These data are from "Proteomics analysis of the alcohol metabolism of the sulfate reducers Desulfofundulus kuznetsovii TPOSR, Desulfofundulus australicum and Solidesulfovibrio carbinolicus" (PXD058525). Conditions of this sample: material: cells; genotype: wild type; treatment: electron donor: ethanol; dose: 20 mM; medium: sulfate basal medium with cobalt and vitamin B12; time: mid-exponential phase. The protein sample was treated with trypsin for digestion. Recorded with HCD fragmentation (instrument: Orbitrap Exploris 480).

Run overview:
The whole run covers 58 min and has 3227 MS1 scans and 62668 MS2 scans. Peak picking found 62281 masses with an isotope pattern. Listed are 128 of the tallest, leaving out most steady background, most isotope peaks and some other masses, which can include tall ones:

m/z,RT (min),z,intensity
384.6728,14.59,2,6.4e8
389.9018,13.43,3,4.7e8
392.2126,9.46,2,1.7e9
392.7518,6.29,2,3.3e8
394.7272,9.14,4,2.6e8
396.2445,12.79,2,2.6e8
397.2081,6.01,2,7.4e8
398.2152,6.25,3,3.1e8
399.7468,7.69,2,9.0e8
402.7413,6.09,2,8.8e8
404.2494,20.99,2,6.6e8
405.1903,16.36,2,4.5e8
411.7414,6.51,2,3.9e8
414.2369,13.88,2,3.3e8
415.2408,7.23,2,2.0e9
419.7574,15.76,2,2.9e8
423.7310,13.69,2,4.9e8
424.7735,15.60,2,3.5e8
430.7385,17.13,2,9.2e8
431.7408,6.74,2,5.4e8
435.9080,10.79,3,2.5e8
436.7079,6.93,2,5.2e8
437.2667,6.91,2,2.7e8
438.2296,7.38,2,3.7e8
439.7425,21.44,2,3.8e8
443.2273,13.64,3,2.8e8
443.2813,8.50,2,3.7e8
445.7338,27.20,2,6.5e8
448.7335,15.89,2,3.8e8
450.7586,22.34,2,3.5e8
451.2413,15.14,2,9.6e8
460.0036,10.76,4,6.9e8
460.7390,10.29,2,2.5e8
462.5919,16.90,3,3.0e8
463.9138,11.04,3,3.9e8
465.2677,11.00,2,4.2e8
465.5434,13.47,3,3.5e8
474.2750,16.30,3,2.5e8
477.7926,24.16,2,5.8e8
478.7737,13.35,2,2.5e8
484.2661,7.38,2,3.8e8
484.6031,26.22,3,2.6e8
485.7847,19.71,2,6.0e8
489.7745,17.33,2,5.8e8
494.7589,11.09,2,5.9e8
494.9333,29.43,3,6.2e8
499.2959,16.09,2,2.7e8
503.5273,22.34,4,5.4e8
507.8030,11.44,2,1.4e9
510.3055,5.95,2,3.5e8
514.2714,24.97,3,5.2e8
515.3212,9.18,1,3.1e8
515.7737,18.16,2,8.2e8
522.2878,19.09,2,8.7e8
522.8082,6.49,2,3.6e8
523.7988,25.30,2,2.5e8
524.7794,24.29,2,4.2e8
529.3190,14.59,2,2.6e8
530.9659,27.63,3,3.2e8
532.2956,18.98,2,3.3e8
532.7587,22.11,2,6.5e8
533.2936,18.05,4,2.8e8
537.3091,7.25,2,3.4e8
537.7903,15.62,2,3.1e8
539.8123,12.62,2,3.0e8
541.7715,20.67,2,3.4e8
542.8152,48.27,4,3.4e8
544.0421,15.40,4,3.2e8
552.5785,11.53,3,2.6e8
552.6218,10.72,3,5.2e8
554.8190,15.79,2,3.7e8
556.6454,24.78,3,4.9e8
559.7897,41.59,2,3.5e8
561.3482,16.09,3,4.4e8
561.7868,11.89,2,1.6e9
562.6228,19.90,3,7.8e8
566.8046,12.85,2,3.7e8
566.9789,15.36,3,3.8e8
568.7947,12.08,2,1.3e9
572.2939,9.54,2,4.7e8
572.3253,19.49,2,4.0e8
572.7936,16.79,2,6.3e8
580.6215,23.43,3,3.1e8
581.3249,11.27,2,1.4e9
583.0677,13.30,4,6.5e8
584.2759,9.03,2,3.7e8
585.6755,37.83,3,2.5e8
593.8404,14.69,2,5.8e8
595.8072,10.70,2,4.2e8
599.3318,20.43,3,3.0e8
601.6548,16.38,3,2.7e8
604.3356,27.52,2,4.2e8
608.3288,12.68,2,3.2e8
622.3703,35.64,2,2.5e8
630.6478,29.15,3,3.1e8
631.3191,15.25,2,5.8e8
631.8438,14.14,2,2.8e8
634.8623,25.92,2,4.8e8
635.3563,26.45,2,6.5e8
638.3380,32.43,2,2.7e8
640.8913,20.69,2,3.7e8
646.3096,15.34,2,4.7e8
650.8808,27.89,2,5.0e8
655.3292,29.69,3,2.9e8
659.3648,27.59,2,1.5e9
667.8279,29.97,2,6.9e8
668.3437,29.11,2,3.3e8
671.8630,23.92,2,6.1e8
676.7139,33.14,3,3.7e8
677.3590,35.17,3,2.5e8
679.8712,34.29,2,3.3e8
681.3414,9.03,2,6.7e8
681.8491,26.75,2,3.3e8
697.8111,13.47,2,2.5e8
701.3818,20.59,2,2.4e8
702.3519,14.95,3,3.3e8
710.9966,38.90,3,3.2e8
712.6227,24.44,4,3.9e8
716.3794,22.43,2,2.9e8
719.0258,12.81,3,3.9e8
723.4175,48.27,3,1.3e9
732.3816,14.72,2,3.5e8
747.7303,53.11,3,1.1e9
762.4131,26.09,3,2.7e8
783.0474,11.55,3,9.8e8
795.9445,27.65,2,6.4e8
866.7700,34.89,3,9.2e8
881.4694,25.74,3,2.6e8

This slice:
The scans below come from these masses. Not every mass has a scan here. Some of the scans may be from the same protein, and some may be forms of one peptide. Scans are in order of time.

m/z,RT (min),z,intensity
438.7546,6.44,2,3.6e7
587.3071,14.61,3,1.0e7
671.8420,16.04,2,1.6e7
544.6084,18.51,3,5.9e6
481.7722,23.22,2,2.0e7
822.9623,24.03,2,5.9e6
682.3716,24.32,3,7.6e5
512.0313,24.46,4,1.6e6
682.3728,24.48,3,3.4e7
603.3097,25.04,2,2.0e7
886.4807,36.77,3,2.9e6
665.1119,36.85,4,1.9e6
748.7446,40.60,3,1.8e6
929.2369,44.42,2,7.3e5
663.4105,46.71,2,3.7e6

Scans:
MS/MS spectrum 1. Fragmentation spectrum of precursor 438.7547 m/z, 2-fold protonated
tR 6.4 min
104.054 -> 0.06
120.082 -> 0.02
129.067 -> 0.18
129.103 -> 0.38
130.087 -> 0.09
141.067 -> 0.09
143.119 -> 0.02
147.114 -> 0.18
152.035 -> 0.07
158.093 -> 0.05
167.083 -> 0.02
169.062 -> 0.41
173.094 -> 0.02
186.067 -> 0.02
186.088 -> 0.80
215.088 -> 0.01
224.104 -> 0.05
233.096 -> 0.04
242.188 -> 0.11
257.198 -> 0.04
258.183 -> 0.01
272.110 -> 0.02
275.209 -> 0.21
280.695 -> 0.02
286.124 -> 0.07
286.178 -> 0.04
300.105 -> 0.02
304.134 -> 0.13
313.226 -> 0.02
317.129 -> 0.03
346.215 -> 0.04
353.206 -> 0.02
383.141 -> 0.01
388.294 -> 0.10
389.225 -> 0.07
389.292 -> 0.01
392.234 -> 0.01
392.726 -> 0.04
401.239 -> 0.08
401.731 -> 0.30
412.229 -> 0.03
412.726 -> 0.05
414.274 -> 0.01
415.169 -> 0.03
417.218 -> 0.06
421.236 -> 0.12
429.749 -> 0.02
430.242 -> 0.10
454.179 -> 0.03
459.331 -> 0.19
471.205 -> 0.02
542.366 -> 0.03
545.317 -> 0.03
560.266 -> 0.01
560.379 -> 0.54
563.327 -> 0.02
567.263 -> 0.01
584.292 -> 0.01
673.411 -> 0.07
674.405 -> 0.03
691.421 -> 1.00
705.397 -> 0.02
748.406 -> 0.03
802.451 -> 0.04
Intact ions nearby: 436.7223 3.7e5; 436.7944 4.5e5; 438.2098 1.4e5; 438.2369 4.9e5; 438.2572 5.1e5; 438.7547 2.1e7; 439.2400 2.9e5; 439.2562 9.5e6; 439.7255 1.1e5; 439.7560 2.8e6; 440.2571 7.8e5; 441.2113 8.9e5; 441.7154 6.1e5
Best candidate: GQMTALKK (near certain, 99%)
Protein: Acyl-CoA dehydrogenase (C3Y92_01775, A0A4P6HGH3, Solidesulfovibrio carbinolicus)
Peak labels:
691.421: y6
186.088: b2
560.379: y5
169.062: b2-NH3
129.103: y1-H2O
401.731: y7-NH3++
275.209: y2
459.331: y4
147.114: y1
304.134: internal MTA
242.188: internal LK
388.294: y3
430.242: parent-NH3++
130.087: y1-NH3
401.239: y7-H2O++
673.411: y6-H2O
286.124: internal MTA-H2O
417.218: internal MTAL
104.054: Imm-M
158.093: a2
346.215: y6++
257.198: y2-H2O
233.096: internal MT
286.178: internal TAL
802.451: y7-NH3
542.366: y5-H2O
317.129: b3
300.105: b3-NH3
429.749: parent-H2O++
313.226: internal ALK
173.094: internal TA
471.205: b5-H2O
280.695: y5++
414.274: internal TALK
258.183: y2-NH3
584.292: b6-H2O
215.088: internal MT-H2O

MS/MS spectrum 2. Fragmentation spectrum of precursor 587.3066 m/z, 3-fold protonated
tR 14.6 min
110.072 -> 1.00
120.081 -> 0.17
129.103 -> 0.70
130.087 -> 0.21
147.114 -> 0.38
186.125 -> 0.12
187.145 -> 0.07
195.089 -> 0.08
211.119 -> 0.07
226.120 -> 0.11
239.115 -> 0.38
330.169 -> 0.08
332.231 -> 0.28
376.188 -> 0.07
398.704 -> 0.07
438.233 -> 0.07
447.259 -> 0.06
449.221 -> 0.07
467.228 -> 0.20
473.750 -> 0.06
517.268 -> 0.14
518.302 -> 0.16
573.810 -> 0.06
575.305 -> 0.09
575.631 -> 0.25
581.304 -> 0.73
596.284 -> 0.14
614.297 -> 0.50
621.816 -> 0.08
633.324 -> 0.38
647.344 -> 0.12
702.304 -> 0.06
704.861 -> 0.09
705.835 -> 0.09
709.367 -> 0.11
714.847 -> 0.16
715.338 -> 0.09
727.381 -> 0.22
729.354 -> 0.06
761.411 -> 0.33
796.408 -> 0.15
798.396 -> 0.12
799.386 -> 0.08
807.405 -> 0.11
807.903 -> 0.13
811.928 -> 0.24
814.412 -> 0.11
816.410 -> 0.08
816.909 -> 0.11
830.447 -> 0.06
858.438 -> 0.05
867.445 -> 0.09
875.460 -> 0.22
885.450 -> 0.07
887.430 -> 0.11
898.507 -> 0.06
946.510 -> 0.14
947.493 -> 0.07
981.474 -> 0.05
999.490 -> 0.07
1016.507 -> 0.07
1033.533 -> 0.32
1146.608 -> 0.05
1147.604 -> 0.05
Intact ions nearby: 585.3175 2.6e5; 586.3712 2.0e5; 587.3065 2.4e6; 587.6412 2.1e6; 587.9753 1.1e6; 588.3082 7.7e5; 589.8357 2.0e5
Best candidate: HTLDFLSANKDADGKK (near certain, 99%)
Protein: Acyl-CoA dehydrogenase (C3Y92_01775, A0A4P6HGH3, Solidesulfovibrio carbinolicus)
Peak labels:
110.072: Imm-H
581.304: parent-H2O+++
129.103: y1-H2O
614.297: b5
239.115: b2
147.114: y1
633.324: y6
761.411: y7
1033.533: y10
332.231: y3
811.928: y15++
727.381: b6
875.460: y8
130.087: y1-NH3
467.228: b4
120.081: Imm-F
714.847: b13++
518.302: y5
796.408: b7-H2O
517.268: y10++
596.284: b5-H2O
946.510: y9
807.903: b15++ M+1
798.396: b15-H2O++
186.125: internal GK
647.344: y12++
807.405: b15++
709.367: b6-H2O
814.412: b7
705.835: b13-H2O++
867.445: b8-H2O
704.861: y13++
330.169: internal TLD
621.816: b11++
1016.507: y10-NH3
438.233: y8++
885.450: b8
211.119: a2
999.490: b9
449.221: b4-H2O
398.704: b7-H2O++
376.188: internal LDF
473.750: y9++
573.810: y11++
447.259: y4
1147.604: y11 M+1
858.438: y8-NH3
981.474: b9-H2O
1146.608: y11

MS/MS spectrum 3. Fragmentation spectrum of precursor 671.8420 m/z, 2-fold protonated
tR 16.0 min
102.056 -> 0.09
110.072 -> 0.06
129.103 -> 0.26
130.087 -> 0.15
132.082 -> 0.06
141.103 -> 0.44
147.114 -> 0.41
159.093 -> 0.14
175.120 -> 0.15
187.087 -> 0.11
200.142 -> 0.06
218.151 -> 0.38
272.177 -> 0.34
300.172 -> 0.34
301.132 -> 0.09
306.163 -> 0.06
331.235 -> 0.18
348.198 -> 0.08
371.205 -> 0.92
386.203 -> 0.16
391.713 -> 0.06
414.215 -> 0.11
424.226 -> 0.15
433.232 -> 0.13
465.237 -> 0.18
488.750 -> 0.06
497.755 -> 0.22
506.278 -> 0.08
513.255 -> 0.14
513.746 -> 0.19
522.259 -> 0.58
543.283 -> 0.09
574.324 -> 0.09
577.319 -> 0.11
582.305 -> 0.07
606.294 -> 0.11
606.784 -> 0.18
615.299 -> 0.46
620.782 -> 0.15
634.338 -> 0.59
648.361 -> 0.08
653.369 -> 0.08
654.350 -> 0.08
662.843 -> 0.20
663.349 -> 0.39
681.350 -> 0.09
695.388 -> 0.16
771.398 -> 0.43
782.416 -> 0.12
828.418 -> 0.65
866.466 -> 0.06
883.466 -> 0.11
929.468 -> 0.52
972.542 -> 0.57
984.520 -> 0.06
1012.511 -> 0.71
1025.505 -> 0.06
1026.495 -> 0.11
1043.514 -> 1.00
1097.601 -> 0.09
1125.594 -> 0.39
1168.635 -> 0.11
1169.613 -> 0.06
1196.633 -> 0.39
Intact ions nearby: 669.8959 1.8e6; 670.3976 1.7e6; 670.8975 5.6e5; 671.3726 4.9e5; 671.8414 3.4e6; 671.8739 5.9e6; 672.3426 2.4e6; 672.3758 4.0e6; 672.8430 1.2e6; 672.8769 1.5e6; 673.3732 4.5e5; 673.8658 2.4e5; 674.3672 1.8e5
Best candidate: LWNTGHGATVMR (near certain, 99%)
Protein: Acyl-CoA dehydrogenase (C3Y92_01775, A0A4P6HGH3, Solidesulfovibrio carbinolicus)
Peak labels:
1043.514: y10
828.418: y8
634.338: y6
522.259: y10++
929.468: y9
615.299: y11++
771.398: y7
272.177: a2
300.172: b2
662.843: parent-H2O++
513.746: y10-NH3++
606.784: y11-NH3++
465.237: y9++
386.203: y7++
175.120: y1
513.255: y10-H2O++
159.093: Imm-W
414.215: b3
577.319: y5
606.294: y11-H2O++
301.132: internal WN
506.278: y4
1025.505: y10-H2O
306.163: y2
110.072: Imm-H
Looks chimeric with: RVDPNLSTELAK [z=2] - y1 147.114, y2 218.151, y3 331.235, b3 371.205, b5 582.305, y6 648.361, b6 695.388, b7 782.416, b8 883.466, y9 972.542, b9 1012.511, b10 1125.594, b11 1196.633

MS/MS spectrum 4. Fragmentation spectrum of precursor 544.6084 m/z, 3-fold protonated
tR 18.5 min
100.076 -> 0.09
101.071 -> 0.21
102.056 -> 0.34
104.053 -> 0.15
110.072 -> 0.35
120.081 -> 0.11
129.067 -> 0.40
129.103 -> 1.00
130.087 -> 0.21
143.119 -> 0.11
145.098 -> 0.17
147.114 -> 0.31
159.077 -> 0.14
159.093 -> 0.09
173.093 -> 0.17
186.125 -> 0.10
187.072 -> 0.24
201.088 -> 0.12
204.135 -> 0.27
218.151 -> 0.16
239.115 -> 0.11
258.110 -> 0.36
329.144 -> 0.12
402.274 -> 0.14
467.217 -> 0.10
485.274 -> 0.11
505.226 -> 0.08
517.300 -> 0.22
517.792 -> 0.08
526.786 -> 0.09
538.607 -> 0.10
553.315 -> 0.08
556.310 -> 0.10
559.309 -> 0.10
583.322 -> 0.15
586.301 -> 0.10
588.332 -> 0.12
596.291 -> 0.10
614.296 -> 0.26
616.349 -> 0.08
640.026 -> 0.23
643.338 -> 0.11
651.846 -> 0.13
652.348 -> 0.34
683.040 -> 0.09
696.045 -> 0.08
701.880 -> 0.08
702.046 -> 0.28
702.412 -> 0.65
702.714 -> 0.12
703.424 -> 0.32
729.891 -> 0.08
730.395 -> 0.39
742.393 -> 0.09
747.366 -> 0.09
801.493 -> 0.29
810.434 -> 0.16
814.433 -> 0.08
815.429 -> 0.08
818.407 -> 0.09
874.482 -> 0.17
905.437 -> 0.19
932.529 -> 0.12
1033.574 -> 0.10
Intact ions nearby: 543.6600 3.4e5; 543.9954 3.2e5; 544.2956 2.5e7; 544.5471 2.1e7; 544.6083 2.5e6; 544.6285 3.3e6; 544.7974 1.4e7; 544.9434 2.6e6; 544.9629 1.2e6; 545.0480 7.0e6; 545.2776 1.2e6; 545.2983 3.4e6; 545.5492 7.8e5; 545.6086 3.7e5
Against scan 2, this peptide measures about 128.09 Da lighter. The peaks in common include that scan's b2, b5 and y1. Moved by the same mass: that scan's y3 to 204.135 (y2 here), y6 to 505.226 (y5 here), y8 to 747.366 (y7 here), y9 to 818.407 (y8 here), y10 to 905.437 (y9 here).
Best candidate: HTLDFLSANKDADGK (near certain, 99%)
Protein: Acyl-CoA dehydrogenase (C3Y92_01775, A0A4P6HGH3, Solidesulfovibrio carbinolicus)
Peak labels:
129.103: y1-H2O
110.072: Imm-H
147.114: y1
204.135: y2
614.296: b5
130.087: y1-NH3
905.437: y9
120.081: Imm-F
239.115: b2
186.125: y2-H2O
538.607: parent-H2O+++
596.291: b5-H2O
586.301: a5
747.366: y7
818.407: y8
505.226: y5

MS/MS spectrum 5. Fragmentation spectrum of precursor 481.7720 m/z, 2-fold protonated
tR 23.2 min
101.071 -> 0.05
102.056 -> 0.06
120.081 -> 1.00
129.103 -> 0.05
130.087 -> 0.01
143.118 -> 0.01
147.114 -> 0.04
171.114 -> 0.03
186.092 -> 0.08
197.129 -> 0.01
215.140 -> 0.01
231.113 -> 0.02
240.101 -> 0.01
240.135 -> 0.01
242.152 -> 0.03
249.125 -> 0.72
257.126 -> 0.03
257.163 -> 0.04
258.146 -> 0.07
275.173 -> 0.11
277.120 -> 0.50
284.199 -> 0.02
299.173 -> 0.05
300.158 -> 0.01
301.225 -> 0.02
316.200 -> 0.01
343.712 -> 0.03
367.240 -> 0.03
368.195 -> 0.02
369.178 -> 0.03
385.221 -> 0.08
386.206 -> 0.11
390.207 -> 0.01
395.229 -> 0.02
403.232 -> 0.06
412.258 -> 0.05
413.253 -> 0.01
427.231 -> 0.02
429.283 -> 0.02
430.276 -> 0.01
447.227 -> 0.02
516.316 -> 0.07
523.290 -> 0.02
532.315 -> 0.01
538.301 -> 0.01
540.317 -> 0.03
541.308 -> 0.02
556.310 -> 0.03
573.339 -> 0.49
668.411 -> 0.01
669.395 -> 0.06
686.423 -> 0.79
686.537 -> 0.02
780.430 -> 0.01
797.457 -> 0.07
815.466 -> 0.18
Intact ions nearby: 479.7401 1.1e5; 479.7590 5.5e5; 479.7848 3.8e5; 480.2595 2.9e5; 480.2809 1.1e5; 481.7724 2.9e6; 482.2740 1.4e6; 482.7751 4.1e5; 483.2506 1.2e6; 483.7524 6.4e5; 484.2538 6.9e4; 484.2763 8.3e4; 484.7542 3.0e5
Best candidate: FELGLQQK (near certain, 99%)
Protein: Acyl-CoA dehydrogenase (C3Y92_01775, A0A4P6HGH3, Solidesulfovibrio carbinolicus)
Peak labels:
120.081: Imm-F
686.423: y6
249.125: a2
277.120: b2
573.339: y5
815.466: y7
275.173: y2
386.206: y3-NH3
385.221: y3-H2O
516.316: y4
797.457: y7-H2O
258.146: y2-NH3
669.395: y6-NH3
403.232: y3
102.056: Imm-E
101.071: Imm-Q
299.173: internal GLQ
129.103: y1-H2O
412.258: internal LGLQ
147.114: y1
257.163: y2-H2O
343.712: y6++
257.126: internal QQ
556.310: y5-NH3
242.152: internal LQ
171.114: internal LG
427.231: internal GLQQ
284.199: internal LGL
447.227: b4
143.118: internal LG-CO
130.087: y1-NH3
300.158: internal ELG
390.207: b3

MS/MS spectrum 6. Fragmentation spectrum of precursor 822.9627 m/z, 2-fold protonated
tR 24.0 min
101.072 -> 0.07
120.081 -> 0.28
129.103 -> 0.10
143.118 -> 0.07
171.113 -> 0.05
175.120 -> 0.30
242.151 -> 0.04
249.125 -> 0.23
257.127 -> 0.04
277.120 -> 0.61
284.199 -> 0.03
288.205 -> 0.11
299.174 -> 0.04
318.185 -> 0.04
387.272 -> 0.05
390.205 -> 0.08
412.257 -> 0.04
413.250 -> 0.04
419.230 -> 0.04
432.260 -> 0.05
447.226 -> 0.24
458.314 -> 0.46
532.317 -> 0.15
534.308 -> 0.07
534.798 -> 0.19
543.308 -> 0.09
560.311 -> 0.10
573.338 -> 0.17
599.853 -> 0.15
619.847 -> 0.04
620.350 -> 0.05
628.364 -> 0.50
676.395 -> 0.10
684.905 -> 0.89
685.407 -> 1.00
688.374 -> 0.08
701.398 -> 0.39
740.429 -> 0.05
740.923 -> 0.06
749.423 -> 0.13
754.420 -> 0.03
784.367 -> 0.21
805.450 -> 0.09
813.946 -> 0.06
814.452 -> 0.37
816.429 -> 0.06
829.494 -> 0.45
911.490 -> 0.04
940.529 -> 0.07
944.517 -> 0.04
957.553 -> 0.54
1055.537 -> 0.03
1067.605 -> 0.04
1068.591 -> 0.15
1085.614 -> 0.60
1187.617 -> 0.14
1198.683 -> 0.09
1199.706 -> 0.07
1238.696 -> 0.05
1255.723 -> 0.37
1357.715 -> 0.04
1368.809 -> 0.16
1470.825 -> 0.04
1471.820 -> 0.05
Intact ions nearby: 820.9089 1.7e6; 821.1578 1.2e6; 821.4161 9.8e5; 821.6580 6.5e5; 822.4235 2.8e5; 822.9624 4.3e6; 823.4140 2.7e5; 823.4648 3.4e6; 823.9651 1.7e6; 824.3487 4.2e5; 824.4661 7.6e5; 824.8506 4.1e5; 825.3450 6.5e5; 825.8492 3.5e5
Compared with scan 5, this peptide measures about 682.38 Da heavier. The peaks in common include that scan's b2, b3 and b4. Shifted by that mass: that scan's y1 to 829.494 (y7 here), y2 to 957.553 (y8 here), y3 to 1085.614 (y9 here), y5 to 1255.723 (y11 here), y6 to 1368.809 (y12 here).
Best candidate: FELGLQQKQDAVIR (near certain, 99%)
Protein: Acyl-CoA dehydrogenase (C3Y92_01775, A0A4P6HGH3, Solidesulfovibrio carbinolicus)
Peak labels:
685.407: y12++ M+1
684.905: y12++
277.120: b2
1085.614: y9
957.553: y8
628.364: y11++
458.314: y4
829.494: y7
701.398: y6
1255.723: y11
814.452: parent-NH3++
175.120: y1
120.081: Imm-F
447.226: b4
249.125: a2
534.798: y9-NH3++
573.338: y5
1368.809: y12
1068.591: y9-NH3
599.853: y10++
532.317: a5
1187.617: b10
749.423: y13++
288.205: y2
676.395: y12-NH3++
560.311: b5
543.308: y9++
688.374: b6
390.205: b3
534.308: y9-H2O++
940.529: y8-NH3
101.072: Imm-Q
143.118: internal LG-CO
816.429: b7
387.272: y3
1238.696: y11-NH3
740.429: y13-H2O++
171.113: internal LG
620.350: y11-NH3++ M+1
419.230: a4
619.847: y11-NH3++
1357.715: b12
242.151: internal LQ
1067.605: y9-H2O
257.127: internal QQ
299.174: internal GLQ
944.517: b8
412.257: internal LGLQ
284.199: internal LGL

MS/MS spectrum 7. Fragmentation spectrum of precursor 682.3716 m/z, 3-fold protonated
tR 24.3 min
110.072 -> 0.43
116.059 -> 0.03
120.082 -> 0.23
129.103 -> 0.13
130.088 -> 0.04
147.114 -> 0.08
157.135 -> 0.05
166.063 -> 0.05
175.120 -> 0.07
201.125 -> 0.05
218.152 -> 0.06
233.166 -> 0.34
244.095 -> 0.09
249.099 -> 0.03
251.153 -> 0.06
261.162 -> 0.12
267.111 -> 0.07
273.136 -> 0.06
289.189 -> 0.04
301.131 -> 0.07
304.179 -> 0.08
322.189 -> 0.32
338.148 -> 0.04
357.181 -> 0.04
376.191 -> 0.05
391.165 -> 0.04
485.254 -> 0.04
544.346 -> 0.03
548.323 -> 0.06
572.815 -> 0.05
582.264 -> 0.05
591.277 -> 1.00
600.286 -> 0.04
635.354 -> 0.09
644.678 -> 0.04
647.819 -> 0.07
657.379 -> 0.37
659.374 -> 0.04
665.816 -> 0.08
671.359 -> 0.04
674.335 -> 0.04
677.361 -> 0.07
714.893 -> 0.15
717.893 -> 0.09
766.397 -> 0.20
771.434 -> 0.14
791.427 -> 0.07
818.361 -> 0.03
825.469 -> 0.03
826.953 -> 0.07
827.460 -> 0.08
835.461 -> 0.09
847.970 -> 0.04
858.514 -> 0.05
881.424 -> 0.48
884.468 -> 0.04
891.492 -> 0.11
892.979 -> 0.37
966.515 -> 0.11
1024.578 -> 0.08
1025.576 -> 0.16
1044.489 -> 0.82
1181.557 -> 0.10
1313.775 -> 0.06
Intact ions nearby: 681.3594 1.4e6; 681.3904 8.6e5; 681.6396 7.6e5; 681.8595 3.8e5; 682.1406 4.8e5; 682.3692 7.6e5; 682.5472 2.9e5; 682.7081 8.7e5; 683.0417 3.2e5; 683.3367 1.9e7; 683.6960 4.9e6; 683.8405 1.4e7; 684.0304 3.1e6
Best candidate: LFDQLDPTEKAKDAALAAK (near certain, 99%)
Protein: Acyl-CoA dehydrogenase (C3Y92_01775, A0A4P6HGH3, Solidesulfovibrio carbinolicus)
Peak labels:
892.979: y17++
657.379: y13++
233.166: a2
120.082: Imm-F
714.893: y14++
771.434: y15++
129.103: y1-H2O
261.162: b2
966.515: y18++
835.461: y16++
827.460: y16-NH3++ M+1
147.114: y1
826.953: y16-NH3++
218.152: y2
858.514: y9
376.191: b3
201.125: y2-NH3
644.678: y18+++
391.165: internal FDQ
659.374: y7
289.189: y3
130.088: y1-NH3
357.181: internal DQL
884.468: y17-NH3++
544.346: y6
Looks chimeric with: ALHYDMSPLYR [z=2] - y1 175.120, b3 322.189, b4 485.254, y4 548.323, b5 600.286, y5 635.354, y6 766.397, b7 818.361, y7 881.424, y8 1044.489, y9 1181.557

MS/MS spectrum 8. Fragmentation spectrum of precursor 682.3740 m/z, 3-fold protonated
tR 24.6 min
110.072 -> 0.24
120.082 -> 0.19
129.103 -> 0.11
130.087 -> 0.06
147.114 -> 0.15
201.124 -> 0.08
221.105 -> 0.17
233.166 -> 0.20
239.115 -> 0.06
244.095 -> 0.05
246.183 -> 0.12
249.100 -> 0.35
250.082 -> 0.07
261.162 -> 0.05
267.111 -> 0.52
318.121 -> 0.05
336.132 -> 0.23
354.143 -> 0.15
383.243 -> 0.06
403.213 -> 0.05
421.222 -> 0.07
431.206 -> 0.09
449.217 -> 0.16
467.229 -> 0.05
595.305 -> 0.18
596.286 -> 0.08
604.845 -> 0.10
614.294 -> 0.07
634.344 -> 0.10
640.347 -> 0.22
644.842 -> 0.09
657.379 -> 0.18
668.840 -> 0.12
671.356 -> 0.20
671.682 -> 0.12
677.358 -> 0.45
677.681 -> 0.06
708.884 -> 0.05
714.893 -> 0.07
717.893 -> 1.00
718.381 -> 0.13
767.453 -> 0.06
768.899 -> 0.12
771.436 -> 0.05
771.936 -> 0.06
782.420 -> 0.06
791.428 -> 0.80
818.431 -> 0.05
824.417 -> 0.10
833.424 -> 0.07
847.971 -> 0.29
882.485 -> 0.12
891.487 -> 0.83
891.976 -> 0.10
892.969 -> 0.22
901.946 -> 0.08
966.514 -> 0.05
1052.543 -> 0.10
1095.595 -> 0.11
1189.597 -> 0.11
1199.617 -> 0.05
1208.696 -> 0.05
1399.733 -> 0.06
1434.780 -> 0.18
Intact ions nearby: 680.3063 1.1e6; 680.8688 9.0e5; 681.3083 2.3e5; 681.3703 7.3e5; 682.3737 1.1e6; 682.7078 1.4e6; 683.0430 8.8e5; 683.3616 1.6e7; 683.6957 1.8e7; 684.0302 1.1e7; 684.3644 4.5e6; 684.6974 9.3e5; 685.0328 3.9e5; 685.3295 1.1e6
Same precursor as scan 7 and at about the same time. Shared peaks include that scan's b2, y1, y13++, y14++, y15++ and y18++.
Best candidate: LFDQLDPTEKAKDAALAAK (very likely, 90%)
Protein: Acyl-CoA dehydrogenase (C3Y92_01775, A0A4P6HGH3, Solidesulfovibrio carbinolicus)
Peak labels:
233.166: a2
120.082: Imm-F
657.379: y13++
147.114: y1
129.103: y1-H2O
201.124: y2-NH3
714.893: y14++
130.087: y1-NH3
771.936: y15++ M+1
771.436: y15++
261.162: b2
966.514: y18++
Looks chimeric with: EHSIFPEINVDRVEHVK [z=3] - y2 246.183, b2 267.111, b3 354.143, y3 383.243, b4 467.229, b5 614.294, y6 767.453, y7 882.485, y9 1095.595, y12 1434.780

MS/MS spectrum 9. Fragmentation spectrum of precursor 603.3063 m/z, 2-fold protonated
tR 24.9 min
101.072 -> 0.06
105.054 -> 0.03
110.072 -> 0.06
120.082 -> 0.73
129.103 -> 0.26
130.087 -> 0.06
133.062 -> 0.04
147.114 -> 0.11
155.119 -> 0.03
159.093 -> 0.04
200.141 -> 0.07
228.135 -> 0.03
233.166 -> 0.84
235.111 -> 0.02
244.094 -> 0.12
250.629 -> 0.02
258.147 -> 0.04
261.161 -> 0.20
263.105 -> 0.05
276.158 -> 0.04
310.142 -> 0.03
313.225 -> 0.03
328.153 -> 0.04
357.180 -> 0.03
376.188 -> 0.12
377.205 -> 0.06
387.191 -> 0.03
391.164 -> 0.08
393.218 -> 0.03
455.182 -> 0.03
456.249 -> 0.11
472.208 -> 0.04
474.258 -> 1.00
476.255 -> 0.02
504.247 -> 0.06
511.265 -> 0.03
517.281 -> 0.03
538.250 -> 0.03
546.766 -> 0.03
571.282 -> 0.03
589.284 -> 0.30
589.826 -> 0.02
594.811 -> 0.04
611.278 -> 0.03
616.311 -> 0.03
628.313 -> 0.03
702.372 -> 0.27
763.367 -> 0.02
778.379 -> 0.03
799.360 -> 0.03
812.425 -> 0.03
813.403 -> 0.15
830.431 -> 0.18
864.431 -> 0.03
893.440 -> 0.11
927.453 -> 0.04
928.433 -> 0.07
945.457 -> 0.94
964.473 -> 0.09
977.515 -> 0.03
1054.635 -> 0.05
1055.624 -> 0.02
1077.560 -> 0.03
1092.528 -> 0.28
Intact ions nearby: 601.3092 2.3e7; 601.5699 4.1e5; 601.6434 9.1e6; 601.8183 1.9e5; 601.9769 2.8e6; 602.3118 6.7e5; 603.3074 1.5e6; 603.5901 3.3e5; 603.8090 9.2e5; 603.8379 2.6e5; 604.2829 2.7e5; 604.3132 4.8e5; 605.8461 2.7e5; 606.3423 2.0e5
Compared with scan 7, this peptide measures about 839.49 Da lighter. Recurring here: scan 7's b2, b3 and y1. Shifted by that mass, divided by the ion's charge: that scan's y18++ to 546.766 (y9++ here).
Best candidate: LFDQLDPTEK (very likely, 90%)
Protein: Acyl-CoA dehydrogenase (C3Y92_01775, A0A4P6HGH3, Solidesulfovibrio carbinolicus)
Peak labels:
474.258: y4
945.457: y8
233.166: a2
120.082: Imm-F
589.284: y5
1092.528: y9
702.372: y6
129.103: y1-H2O
261.161: b2
830.431: y7
813.403: y7-NH3
244.094: internal DQ
376.188: b3
147.114: y1
456.249: y4-H2O
391.164: internal FDQ
928.433: y8-NH3
504.247: b4
130.087: y1-NH3
101.072: Imm-Q
377.205: y3
263.105: internal FD
258.147: y2-H2O
328.153: internal PTE
276.158: y2
927.453: y8-H2O
472.208: internal DQLD
357.180: internal DQL
310.142: internal PTE-H2O
812.425: y7-H2O
546.766: y9++
538.250: y9-NH3++
476.255: a4

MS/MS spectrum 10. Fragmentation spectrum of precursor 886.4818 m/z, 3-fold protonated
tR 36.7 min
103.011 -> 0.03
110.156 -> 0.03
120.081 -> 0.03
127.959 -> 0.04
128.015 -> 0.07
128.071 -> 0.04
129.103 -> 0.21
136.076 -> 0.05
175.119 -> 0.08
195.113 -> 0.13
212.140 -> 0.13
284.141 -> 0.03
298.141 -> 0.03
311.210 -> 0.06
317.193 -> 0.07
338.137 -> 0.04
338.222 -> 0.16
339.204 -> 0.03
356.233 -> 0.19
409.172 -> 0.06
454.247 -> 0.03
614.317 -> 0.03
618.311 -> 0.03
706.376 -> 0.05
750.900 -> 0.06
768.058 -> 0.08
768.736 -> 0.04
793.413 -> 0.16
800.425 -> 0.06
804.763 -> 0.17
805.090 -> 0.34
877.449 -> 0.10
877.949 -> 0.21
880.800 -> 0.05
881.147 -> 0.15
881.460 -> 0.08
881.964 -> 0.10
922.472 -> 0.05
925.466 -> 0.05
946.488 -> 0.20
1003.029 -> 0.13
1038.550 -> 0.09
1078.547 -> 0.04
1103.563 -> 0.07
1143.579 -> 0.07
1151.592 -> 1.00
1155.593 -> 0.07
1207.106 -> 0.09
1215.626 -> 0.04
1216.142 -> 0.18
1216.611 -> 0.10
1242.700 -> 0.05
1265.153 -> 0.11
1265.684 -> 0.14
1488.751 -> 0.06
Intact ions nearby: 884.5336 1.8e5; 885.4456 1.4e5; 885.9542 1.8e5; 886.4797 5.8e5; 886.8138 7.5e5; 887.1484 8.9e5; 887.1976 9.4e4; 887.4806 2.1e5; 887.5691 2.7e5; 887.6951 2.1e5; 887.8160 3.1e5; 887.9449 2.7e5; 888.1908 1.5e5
Best candidate: KVQPEAIEYVNLLFAPEAGRDAAR (very likely, 90%)
Protein: Acyl-CoA dehydrogenase (C3Y92_01775, A0A4P6HGH3, Solidesulfovibrio carbinolicus)
Peak labels:
1151.592: y21++
946.488: y17++
356.233: b3
338.222: b3-H2O
1003.029: y18++
1265.153: y23++
881.964: y16++
1207.106: y22-NH3++
1038.550: y19++
175.119: y1
317.193: y3
750.900: y14++
800.425: y15++
136.076: Imm-Y
880.800: parent-NH3+++
1215.626: y22++
339.204: b3-NH3
120.081: Imm-F
298.141: internal PEA

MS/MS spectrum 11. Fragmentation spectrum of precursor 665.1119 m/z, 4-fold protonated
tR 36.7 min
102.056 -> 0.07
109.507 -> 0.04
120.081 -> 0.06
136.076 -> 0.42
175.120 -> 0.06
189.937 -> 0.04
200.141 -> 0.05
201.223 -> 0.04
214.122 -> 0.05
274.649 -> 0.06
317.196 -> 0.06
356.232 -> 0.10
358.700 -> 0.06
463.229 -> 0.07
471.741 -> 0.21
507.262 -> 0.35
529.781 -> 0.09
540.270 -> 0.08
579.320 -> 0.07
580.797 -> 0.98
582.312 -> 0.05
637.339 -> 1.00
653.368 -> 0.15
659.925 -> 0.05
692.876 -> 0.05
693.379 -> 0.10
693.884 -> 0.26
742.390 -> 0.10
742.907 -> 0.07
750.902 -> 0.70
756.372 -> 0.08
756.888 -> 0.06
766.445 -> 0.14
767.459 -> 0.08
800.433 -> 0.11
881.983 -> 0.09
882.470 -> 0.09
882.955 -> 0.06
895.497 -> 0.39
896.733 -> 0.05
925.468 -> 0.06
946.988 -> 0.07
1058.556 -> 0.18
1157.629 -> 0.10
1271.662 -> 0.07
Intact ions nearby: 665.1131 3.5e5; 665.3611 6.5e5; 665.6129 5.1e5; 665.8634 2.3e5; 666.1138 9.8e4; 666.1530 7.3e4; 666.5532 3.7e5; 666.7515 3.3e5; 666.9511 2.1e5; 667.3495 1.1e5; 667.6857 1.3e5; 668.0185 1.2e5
The same neutral mass as scan 10, in a different charge state and at about the same time. The peaks in common include that scan's b3, y1, y3, y14++, y15++ and y16++.
Best candidate: KVQPEAIEYVNLLFAPEAGRDAAR (near certain, 99%)
Protein: Acyl-CoA dehydrogenase (C3Y92_01775, A0A4P6HGH3, Solidesulfovibrio carbinolicus)
Peak labels:
637.339: y12++
580.797: y11++
750.902: y14++
136.076: Imm-Y
895.497: b8
507.262: y10++
693.884: y13++
471.741: y9++
1058.556: b9
653.368: b6
766.445: b7
800.433: y15++
1157.629: b10
356.232: b3
742.390: y14-NH3++
529.781: b9++
881.983: y16++
540.270: internal PEAIE
1271.662: b11
579.320: b10++
463.229: y9-NH3++
102.056: Imm-E
925.468: y9-NH3
358.700: y7++
317.196: y3
120.081: Imm-F
175.120: y1
692.876: b12++

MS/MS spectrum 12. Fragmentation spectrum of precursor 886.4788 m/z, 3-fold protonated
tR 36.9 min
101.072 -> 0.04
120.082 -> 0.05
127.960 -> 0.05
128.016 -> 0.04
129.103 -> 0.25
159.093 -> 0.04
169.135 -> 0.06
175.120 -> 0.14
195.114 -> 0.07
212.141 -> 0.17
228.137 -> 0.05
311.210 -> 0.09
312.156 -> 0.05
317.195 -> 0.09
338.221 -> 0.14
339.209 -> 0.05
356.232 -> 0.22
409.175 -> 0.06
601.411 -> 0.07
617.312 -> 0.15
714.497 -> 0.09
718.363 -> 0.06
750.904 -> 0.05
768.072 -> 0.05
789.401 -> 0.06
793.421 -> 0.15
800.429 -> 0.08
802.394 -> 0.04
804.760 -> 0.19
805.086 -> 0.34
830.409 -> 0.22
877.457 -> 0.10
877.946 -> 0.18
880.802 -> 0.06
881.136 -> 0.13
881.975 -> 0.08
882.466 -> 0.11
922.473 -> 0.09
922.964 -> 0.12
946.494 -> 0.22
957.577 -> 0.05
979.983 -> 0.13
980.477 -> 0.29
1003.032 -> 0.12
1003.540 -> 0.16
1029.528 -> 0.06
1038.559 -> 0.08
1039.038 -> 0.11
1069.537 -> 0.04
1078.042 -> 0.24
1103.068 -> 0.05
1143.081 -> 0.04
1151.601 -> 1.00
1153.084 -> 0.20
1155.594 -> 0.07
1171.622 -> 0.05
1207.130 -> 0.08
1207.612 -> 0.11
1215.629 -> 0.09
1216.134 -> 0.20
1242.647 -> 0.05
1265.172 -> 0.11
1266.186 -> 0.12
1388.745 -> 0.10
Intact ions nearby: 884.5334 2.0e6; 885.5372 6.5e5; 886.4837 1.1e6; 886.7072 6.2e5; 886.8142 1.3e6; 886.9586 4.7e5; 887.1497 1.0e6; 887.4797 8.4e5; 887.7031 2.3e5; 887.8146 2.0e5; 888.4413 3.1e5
Same neutral mass as scan 11, at another charge and at about the same time. Recurring here: scan 11's b3, y1, y3, y14++, y15++ and y16++.
Best candidate: KVQPEAIEYVNLLFAPEAGRDAAR (near certain, 99%)
Protein: Acyl-CoA dehydrogenase (C3Y92_01775, A0A4P6HGH3, Solidesulfovibrio carbinolicus)
Peak labels:
1151.601: y21++
946.494: y17++
356.232: b3
1216.134: y22++ M+1
1003.540: y18++ M+1
338.221: b3-H2O
175.120: y1
881.136: parent-NH3+++ M+1
1003.032: y18++
1265.172: y23++
1215.629: y22++
317.195: y3
1038.559: y19++
800.429: y15++
881.975: y16++
1207.130: y22-NH3++
880.802: parent-NH3+++
1103.068: y20++
768.072: y21+++
339.209: b3-NH3
750.904: y14++
120.082: Imm-F
101.072: Imm-Q
1143.081: y21-NH3++

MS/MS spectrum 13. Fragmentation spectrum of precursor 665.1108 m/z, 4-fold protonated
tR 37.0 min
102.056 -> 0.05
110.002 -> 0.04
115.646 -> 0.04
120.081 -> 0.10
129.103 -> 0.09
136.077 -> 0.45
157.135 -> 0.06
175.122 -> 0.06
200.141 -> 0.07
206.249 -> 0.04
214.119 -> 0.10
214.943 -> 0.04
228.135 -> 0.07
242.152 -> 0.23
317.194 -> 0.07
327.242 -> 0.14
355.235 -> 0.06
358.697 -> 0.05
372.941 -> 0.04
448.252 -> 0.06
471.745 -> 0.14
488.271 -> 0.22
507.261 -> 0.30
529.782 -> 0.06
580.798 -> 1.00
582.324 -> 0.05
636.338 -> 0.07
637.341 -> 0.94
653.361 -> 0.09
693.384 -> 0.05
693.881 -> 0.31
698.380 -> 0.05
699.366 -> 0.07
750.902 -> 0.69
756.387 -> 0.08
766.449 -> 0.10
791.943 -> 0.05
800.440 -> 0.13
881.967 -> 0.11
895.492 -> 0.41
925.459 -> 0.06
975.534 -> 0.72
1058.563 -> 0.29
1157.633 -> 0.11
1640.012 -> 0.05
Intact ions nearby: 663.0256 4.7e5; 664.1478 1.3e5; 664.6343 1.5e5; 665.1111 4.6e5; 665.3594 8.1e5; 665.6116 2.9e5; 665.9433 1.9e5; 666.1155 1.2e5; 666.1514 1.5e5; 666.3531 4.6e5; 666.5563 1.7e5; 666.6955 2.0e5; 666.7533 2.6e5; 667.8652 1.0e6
Same neutral mass as scan 12, in a different charge state and at about the same time. The peaks in common include that scan's y1, y3, y14++, y15++ and y16++.
Best candidate: KVQPEAIEYVNLLFAPEAGRDAAR (near certain, 99%)
Protein: Acyl-CoA dehydrogenase (C3Y92_01775, A0A4P6HGH3, Solidesulfovibrio carbinolicus)
Peak labels:
580.798: y11++
637.341: y12++
750.902: y14++
136.077: Imm-Y
895.492: b8
693.881: y13++
507.261: y10++
1058.563: b9
471.745: y9++
800.440: y15++
881.967: y16++
1157.633: b10
120.081: Imm-F
766.449: b7
214.119: internal VN
653.361: b6
317.194: y3
228.135: internal VQ
200.141: internal VQ-CO
699.366: y7-NH3
636.338: b11++
925.459: y9-NH3
175.122: y1
448.252: b8++
529.782: b9++
582.324: b5
358.697: y7++
102.056: Imm-E
698.380: y7-H2O

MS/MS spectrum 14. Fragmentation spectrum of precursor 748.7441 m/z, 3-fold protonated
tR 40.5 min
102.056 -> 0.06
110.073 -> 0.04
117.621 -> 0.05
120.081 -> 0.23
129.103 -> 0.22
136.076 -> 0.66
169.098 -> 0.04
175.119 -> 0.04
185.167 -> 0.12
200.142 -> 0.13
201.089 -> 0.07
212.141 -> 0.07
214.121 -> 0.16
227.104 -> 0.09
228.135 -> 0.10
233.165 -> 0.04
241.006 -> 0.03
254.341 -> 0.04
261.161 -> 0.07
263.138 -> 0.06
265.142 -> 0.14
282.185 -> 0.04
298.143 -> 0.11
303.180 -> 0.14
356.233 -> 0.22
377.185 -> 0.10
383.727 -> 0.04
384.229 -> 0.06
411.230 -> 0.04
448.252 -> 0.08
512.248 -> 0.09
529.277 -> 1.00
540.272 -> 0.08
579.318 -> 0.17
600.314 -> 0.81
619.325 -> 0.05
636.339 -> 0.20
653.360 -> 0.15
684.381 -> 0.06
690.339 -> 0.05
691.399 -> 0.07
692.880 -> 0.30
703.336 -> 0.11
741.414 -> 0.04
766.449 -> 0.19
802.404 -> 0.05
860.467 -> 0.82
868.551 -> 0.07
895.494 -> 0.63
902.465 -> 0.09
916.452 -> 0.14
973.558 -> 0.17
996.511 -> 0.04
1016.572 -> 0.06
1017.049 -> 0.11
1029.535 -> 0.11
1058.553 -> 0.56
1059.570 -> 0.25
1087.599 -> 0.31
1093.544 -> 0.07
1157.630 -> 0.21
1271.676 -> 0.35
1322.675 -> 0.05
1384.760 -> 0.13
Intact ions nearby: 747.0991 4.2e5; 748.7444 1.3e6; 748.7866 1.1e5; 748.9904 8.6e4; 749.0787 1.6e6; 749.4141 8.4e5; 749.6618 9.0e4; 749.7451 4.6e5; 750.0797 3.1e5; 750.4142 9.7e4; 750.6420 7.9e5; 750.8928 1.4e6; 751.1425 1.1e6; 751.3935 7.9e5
Compared with scan 13, this peptide measures about 413.20 Da lighter. Shared peaks include that scan's b6, b7, b8, b8++, b9, b10, b11++ and y1. Shifted by that mass, divided by the ion's charge: scan 13's y9++ to 265.142 (y5++ here).
Best candidate: KVQPEAIEYVNLLFAPEAGR (near certain, 99%)
Protein: Acyl-CoA dehydrogenase (C3Y92_01775, A0A4P6HGH3, Solidesulfovibrio carbinolicus)
Peak labels:
529.277: y5
860.467: y8
600.314: y6
136.076: Imm-Y
895.494: b8
1058.553: b9
1271.676: b11
1087.599: y10
692.880: b12++
120.081: Imm-F
356.233: b3
1157.630: b10
636.339: b11++
766.449: b7
973.558: y9
579.318: b10++
214.121: internal VN
653.360: b6
265.142: y5++
303.180: y3
200.142: internal VQ-CO
1384.760: b12
298.143: internal PEA
703.336: internal PEAIEY
228.135: internal VQ
377.185: internal YVN
512.248: y5-NH3
227.104: internal PE
540.272: internal PEAIE
448.252: b8++
201.089: internal EA
261.161: internal LF
102.056: Imm-E
684.381: b12-NH3++
175.119: y1
411.230: internal PEAI
233.165: internal LF-CO
383.727: b7++
169.098: internal AP

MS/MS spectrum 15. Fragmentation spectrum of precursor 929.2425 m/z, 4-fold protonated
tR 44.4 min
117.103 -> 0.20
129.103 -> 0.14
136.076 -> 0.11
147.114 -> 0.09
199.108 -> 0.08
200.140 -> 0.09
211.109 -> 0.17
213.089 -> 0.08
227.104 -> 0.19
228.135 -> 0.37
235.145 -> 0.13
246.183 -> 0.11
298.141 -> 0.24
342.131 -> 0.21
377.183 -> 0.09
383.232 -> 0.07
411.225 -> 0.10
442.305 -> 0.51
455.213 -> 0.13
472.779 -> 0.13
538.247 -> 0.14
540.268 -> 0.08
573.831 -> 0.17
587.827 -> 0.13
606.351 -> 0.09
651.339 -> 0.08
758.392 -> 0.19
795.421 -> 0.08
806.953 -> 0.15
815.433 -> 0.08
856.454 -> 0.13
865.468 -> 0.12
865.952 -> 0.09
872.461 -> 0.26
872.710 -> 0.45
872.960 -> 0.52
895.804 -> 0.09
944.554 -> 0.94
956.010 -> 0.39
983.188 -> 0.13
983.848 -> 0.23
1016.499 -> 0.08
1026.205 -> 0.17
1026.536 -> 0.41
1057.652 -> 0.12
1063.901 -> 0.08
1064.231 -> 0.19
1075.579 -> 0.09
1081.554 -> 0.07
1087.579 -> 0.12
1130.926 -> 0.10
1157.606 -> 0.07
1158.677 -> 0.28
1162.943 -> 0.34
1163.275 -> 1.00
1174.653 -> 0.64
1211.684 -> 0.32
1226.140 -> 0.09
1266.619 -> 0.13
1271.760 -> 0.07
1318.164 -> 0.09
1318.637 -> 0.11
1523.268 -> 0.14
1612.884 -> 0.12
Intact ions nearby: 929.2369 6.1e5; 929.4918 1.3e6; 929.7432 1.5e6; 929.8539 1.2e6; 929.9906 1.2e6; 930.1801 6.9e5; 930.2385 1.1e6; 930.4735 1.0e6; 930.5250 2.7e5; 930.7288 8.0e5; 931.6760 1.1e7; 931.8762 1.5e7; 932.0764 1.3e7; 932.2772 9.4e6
Best candidate: VQPEAIEYVNLLFAPEAGRDAARFEALDADPVVK (very likely, 90%)
Protein: Acyl-CoA dehydrogenase (C3Y92_01775, A0A4P6HGH3, Solidesulfovibrio carbinolicus)
Peak labels:
1163.275: y32+++ M+1
872.960: y32++++ M+2
442.305: y4
872.710: y32++++ M+1
1026.536: y28+++ M+1
228.135: b2
1162.943: y32+++
872.461: y32++++
1064.231: y29+++ M+1
1026.205: y28+++
211.109: b2-NH3
129.103: y1-H2O
983.188: y27+++
1087.579: y30+++
136.076: Imm-Y
246.183: y2
147.114: y1
200.140: a2
895.804: y25+++
1063.901: y29+++

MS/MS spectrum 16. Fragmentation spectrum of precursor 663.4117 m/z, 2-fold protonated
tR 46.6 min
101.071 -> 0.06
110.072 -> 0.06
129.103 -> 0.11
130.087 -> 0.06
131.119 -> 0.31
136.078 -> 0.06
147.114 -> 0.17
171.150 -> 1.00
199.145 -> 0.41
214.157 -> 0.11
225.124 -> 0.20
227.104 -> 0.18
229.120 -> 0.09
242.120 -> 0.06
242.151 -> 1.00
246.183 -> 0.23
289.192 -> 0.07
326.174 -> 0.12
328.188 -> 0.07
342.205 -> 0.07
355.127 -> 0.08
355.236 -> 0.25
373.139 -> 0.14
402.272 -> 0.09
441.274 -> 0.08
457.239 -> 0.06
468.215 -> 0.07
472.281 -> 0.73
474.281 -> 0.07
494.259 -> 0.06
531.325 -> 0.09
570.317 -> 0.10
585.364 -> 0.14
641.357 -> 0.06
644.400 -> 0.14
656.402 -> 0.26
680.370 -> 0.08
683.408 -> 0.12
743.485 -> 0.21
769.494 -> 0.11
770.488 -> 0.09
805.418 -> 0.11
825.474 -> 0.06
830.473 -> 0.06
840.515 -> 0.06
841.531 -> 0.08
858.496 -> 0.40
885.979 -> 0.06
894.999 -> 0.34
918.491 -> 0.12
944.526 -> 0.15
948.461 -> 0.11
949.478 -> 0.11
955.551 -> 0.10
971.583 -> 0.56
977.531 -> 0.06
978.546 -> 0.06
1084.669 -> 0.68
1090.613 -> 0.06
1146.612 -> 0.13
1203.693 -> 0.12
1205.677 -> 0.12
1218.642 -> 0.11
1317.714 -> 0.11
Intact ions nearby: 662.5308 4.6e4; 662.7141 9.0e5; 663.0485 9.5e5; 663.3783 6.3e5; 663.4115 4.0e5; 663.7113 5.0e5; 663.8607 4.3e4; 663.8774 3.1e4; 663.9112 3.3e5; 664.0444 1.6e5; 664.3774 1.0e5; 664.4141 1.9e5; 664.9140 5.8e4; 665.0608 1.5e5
Best candidate: LQILDVLELAAK (near certain, 99%)
Protein: Acyl-CoA dehydrogenase (C3Y92_01775, A0A4P6HGH3, Solidesulfovibrio carbinolicus)
Peak labels:
242.151: b2
1084.669: y10
971.583: y9
858.496: y8
355.236: b3
225.124: b2-NH3
147.114: y1
644.400: y6
214.157: a2
129.103: y1-H2O
402.272: y4
441.274: internal ILDV
328.188: internal LDV
342.205: internal ILD
289.192: y3
130.087: y1-NH3
101.071: Imm-Q

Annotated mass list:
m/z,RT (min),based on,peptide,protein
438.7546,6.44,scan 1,GQMTALKK,Acyl-CoA dehydrogenase (A0A4P6HGH3)
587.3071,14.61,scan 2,HTLDFLSANKDADGKK,Acyl-CoA dehydrogenase (A0A4P6HGH3)
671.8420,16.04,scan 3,LWNTGHGATVMR,Acyl-CoA dehydrogenase (A0A4P6HGH3)
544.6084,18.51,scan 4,HTLDFLSANKDADGK,Acyl-CoA dehydrogenase (A0A4P6HGH3)
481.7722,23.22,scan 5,FELGLQQK,Acyl-CoA dehydrogenase (A0A4P6HGH3)
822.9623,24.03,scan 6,FELGLQQKQDAVIR,Acyl-CoA dehydrogenase (A0A4P6HGH3)
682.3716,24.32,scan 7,LFDQLDPTEKAKDAALAAK,Acyl-CoA dehydrogenase (A0A4P6HGH3)
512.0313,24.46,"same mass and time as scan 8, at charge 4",LFDQLDPTEKAKDAALAAK,Acyl-CoA dehydrogenase (A0A4P6HGH3)
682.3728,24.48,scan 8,LFDQLDPTEKAKDAALAAK,Acyl-CoA dehydrogenase (A0A4P6HGH3)
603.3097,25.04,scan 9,LFDQLDPTEK,Acyl-CoA dehydrogenase (A0A4P6HGH3)
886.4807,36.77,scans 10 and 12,KVQPEAIEYVNLLFAPEAGRDAAR,Acyl-CoA dehydrogenase (A0A4P6HGH3)
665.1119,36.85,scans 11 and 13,KVQPEAIEYVNLLFAPEAGRDAAR,Acyl-CoA dehydrogenase (A0A4P6HGH3)
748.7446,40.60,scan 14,KVQPEAIEYVNLLFAPEAGR,Acyl-CoA dehydrogenase (A0A4P6HGH3)
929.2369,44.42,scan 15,VQPEAIEYVNLLFAPEAGRDAARFEALDADPVVK,Acyl-CoA dehydrogenase (A0A4P6HGH3)
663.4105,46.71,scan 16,LQILDVLELAAK,Acyl-CoA dehydrogenase (A0A4P6HGH3)

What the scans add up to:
- Scans 1, 2, 3, 4, 5, 6, 7, 8, 9, 10, 11, 12, 13, 14, 15 and 16: 12 peptides of Acyl-CoA dehydrogenase (C3Y92_01775, A0A4P6HGH3, Solidesulfovibrio carbinolicus). These scans cover residues 324-337, 358-376, 383-424, 441-452, 539-554 and 579-590 of its 682 residues.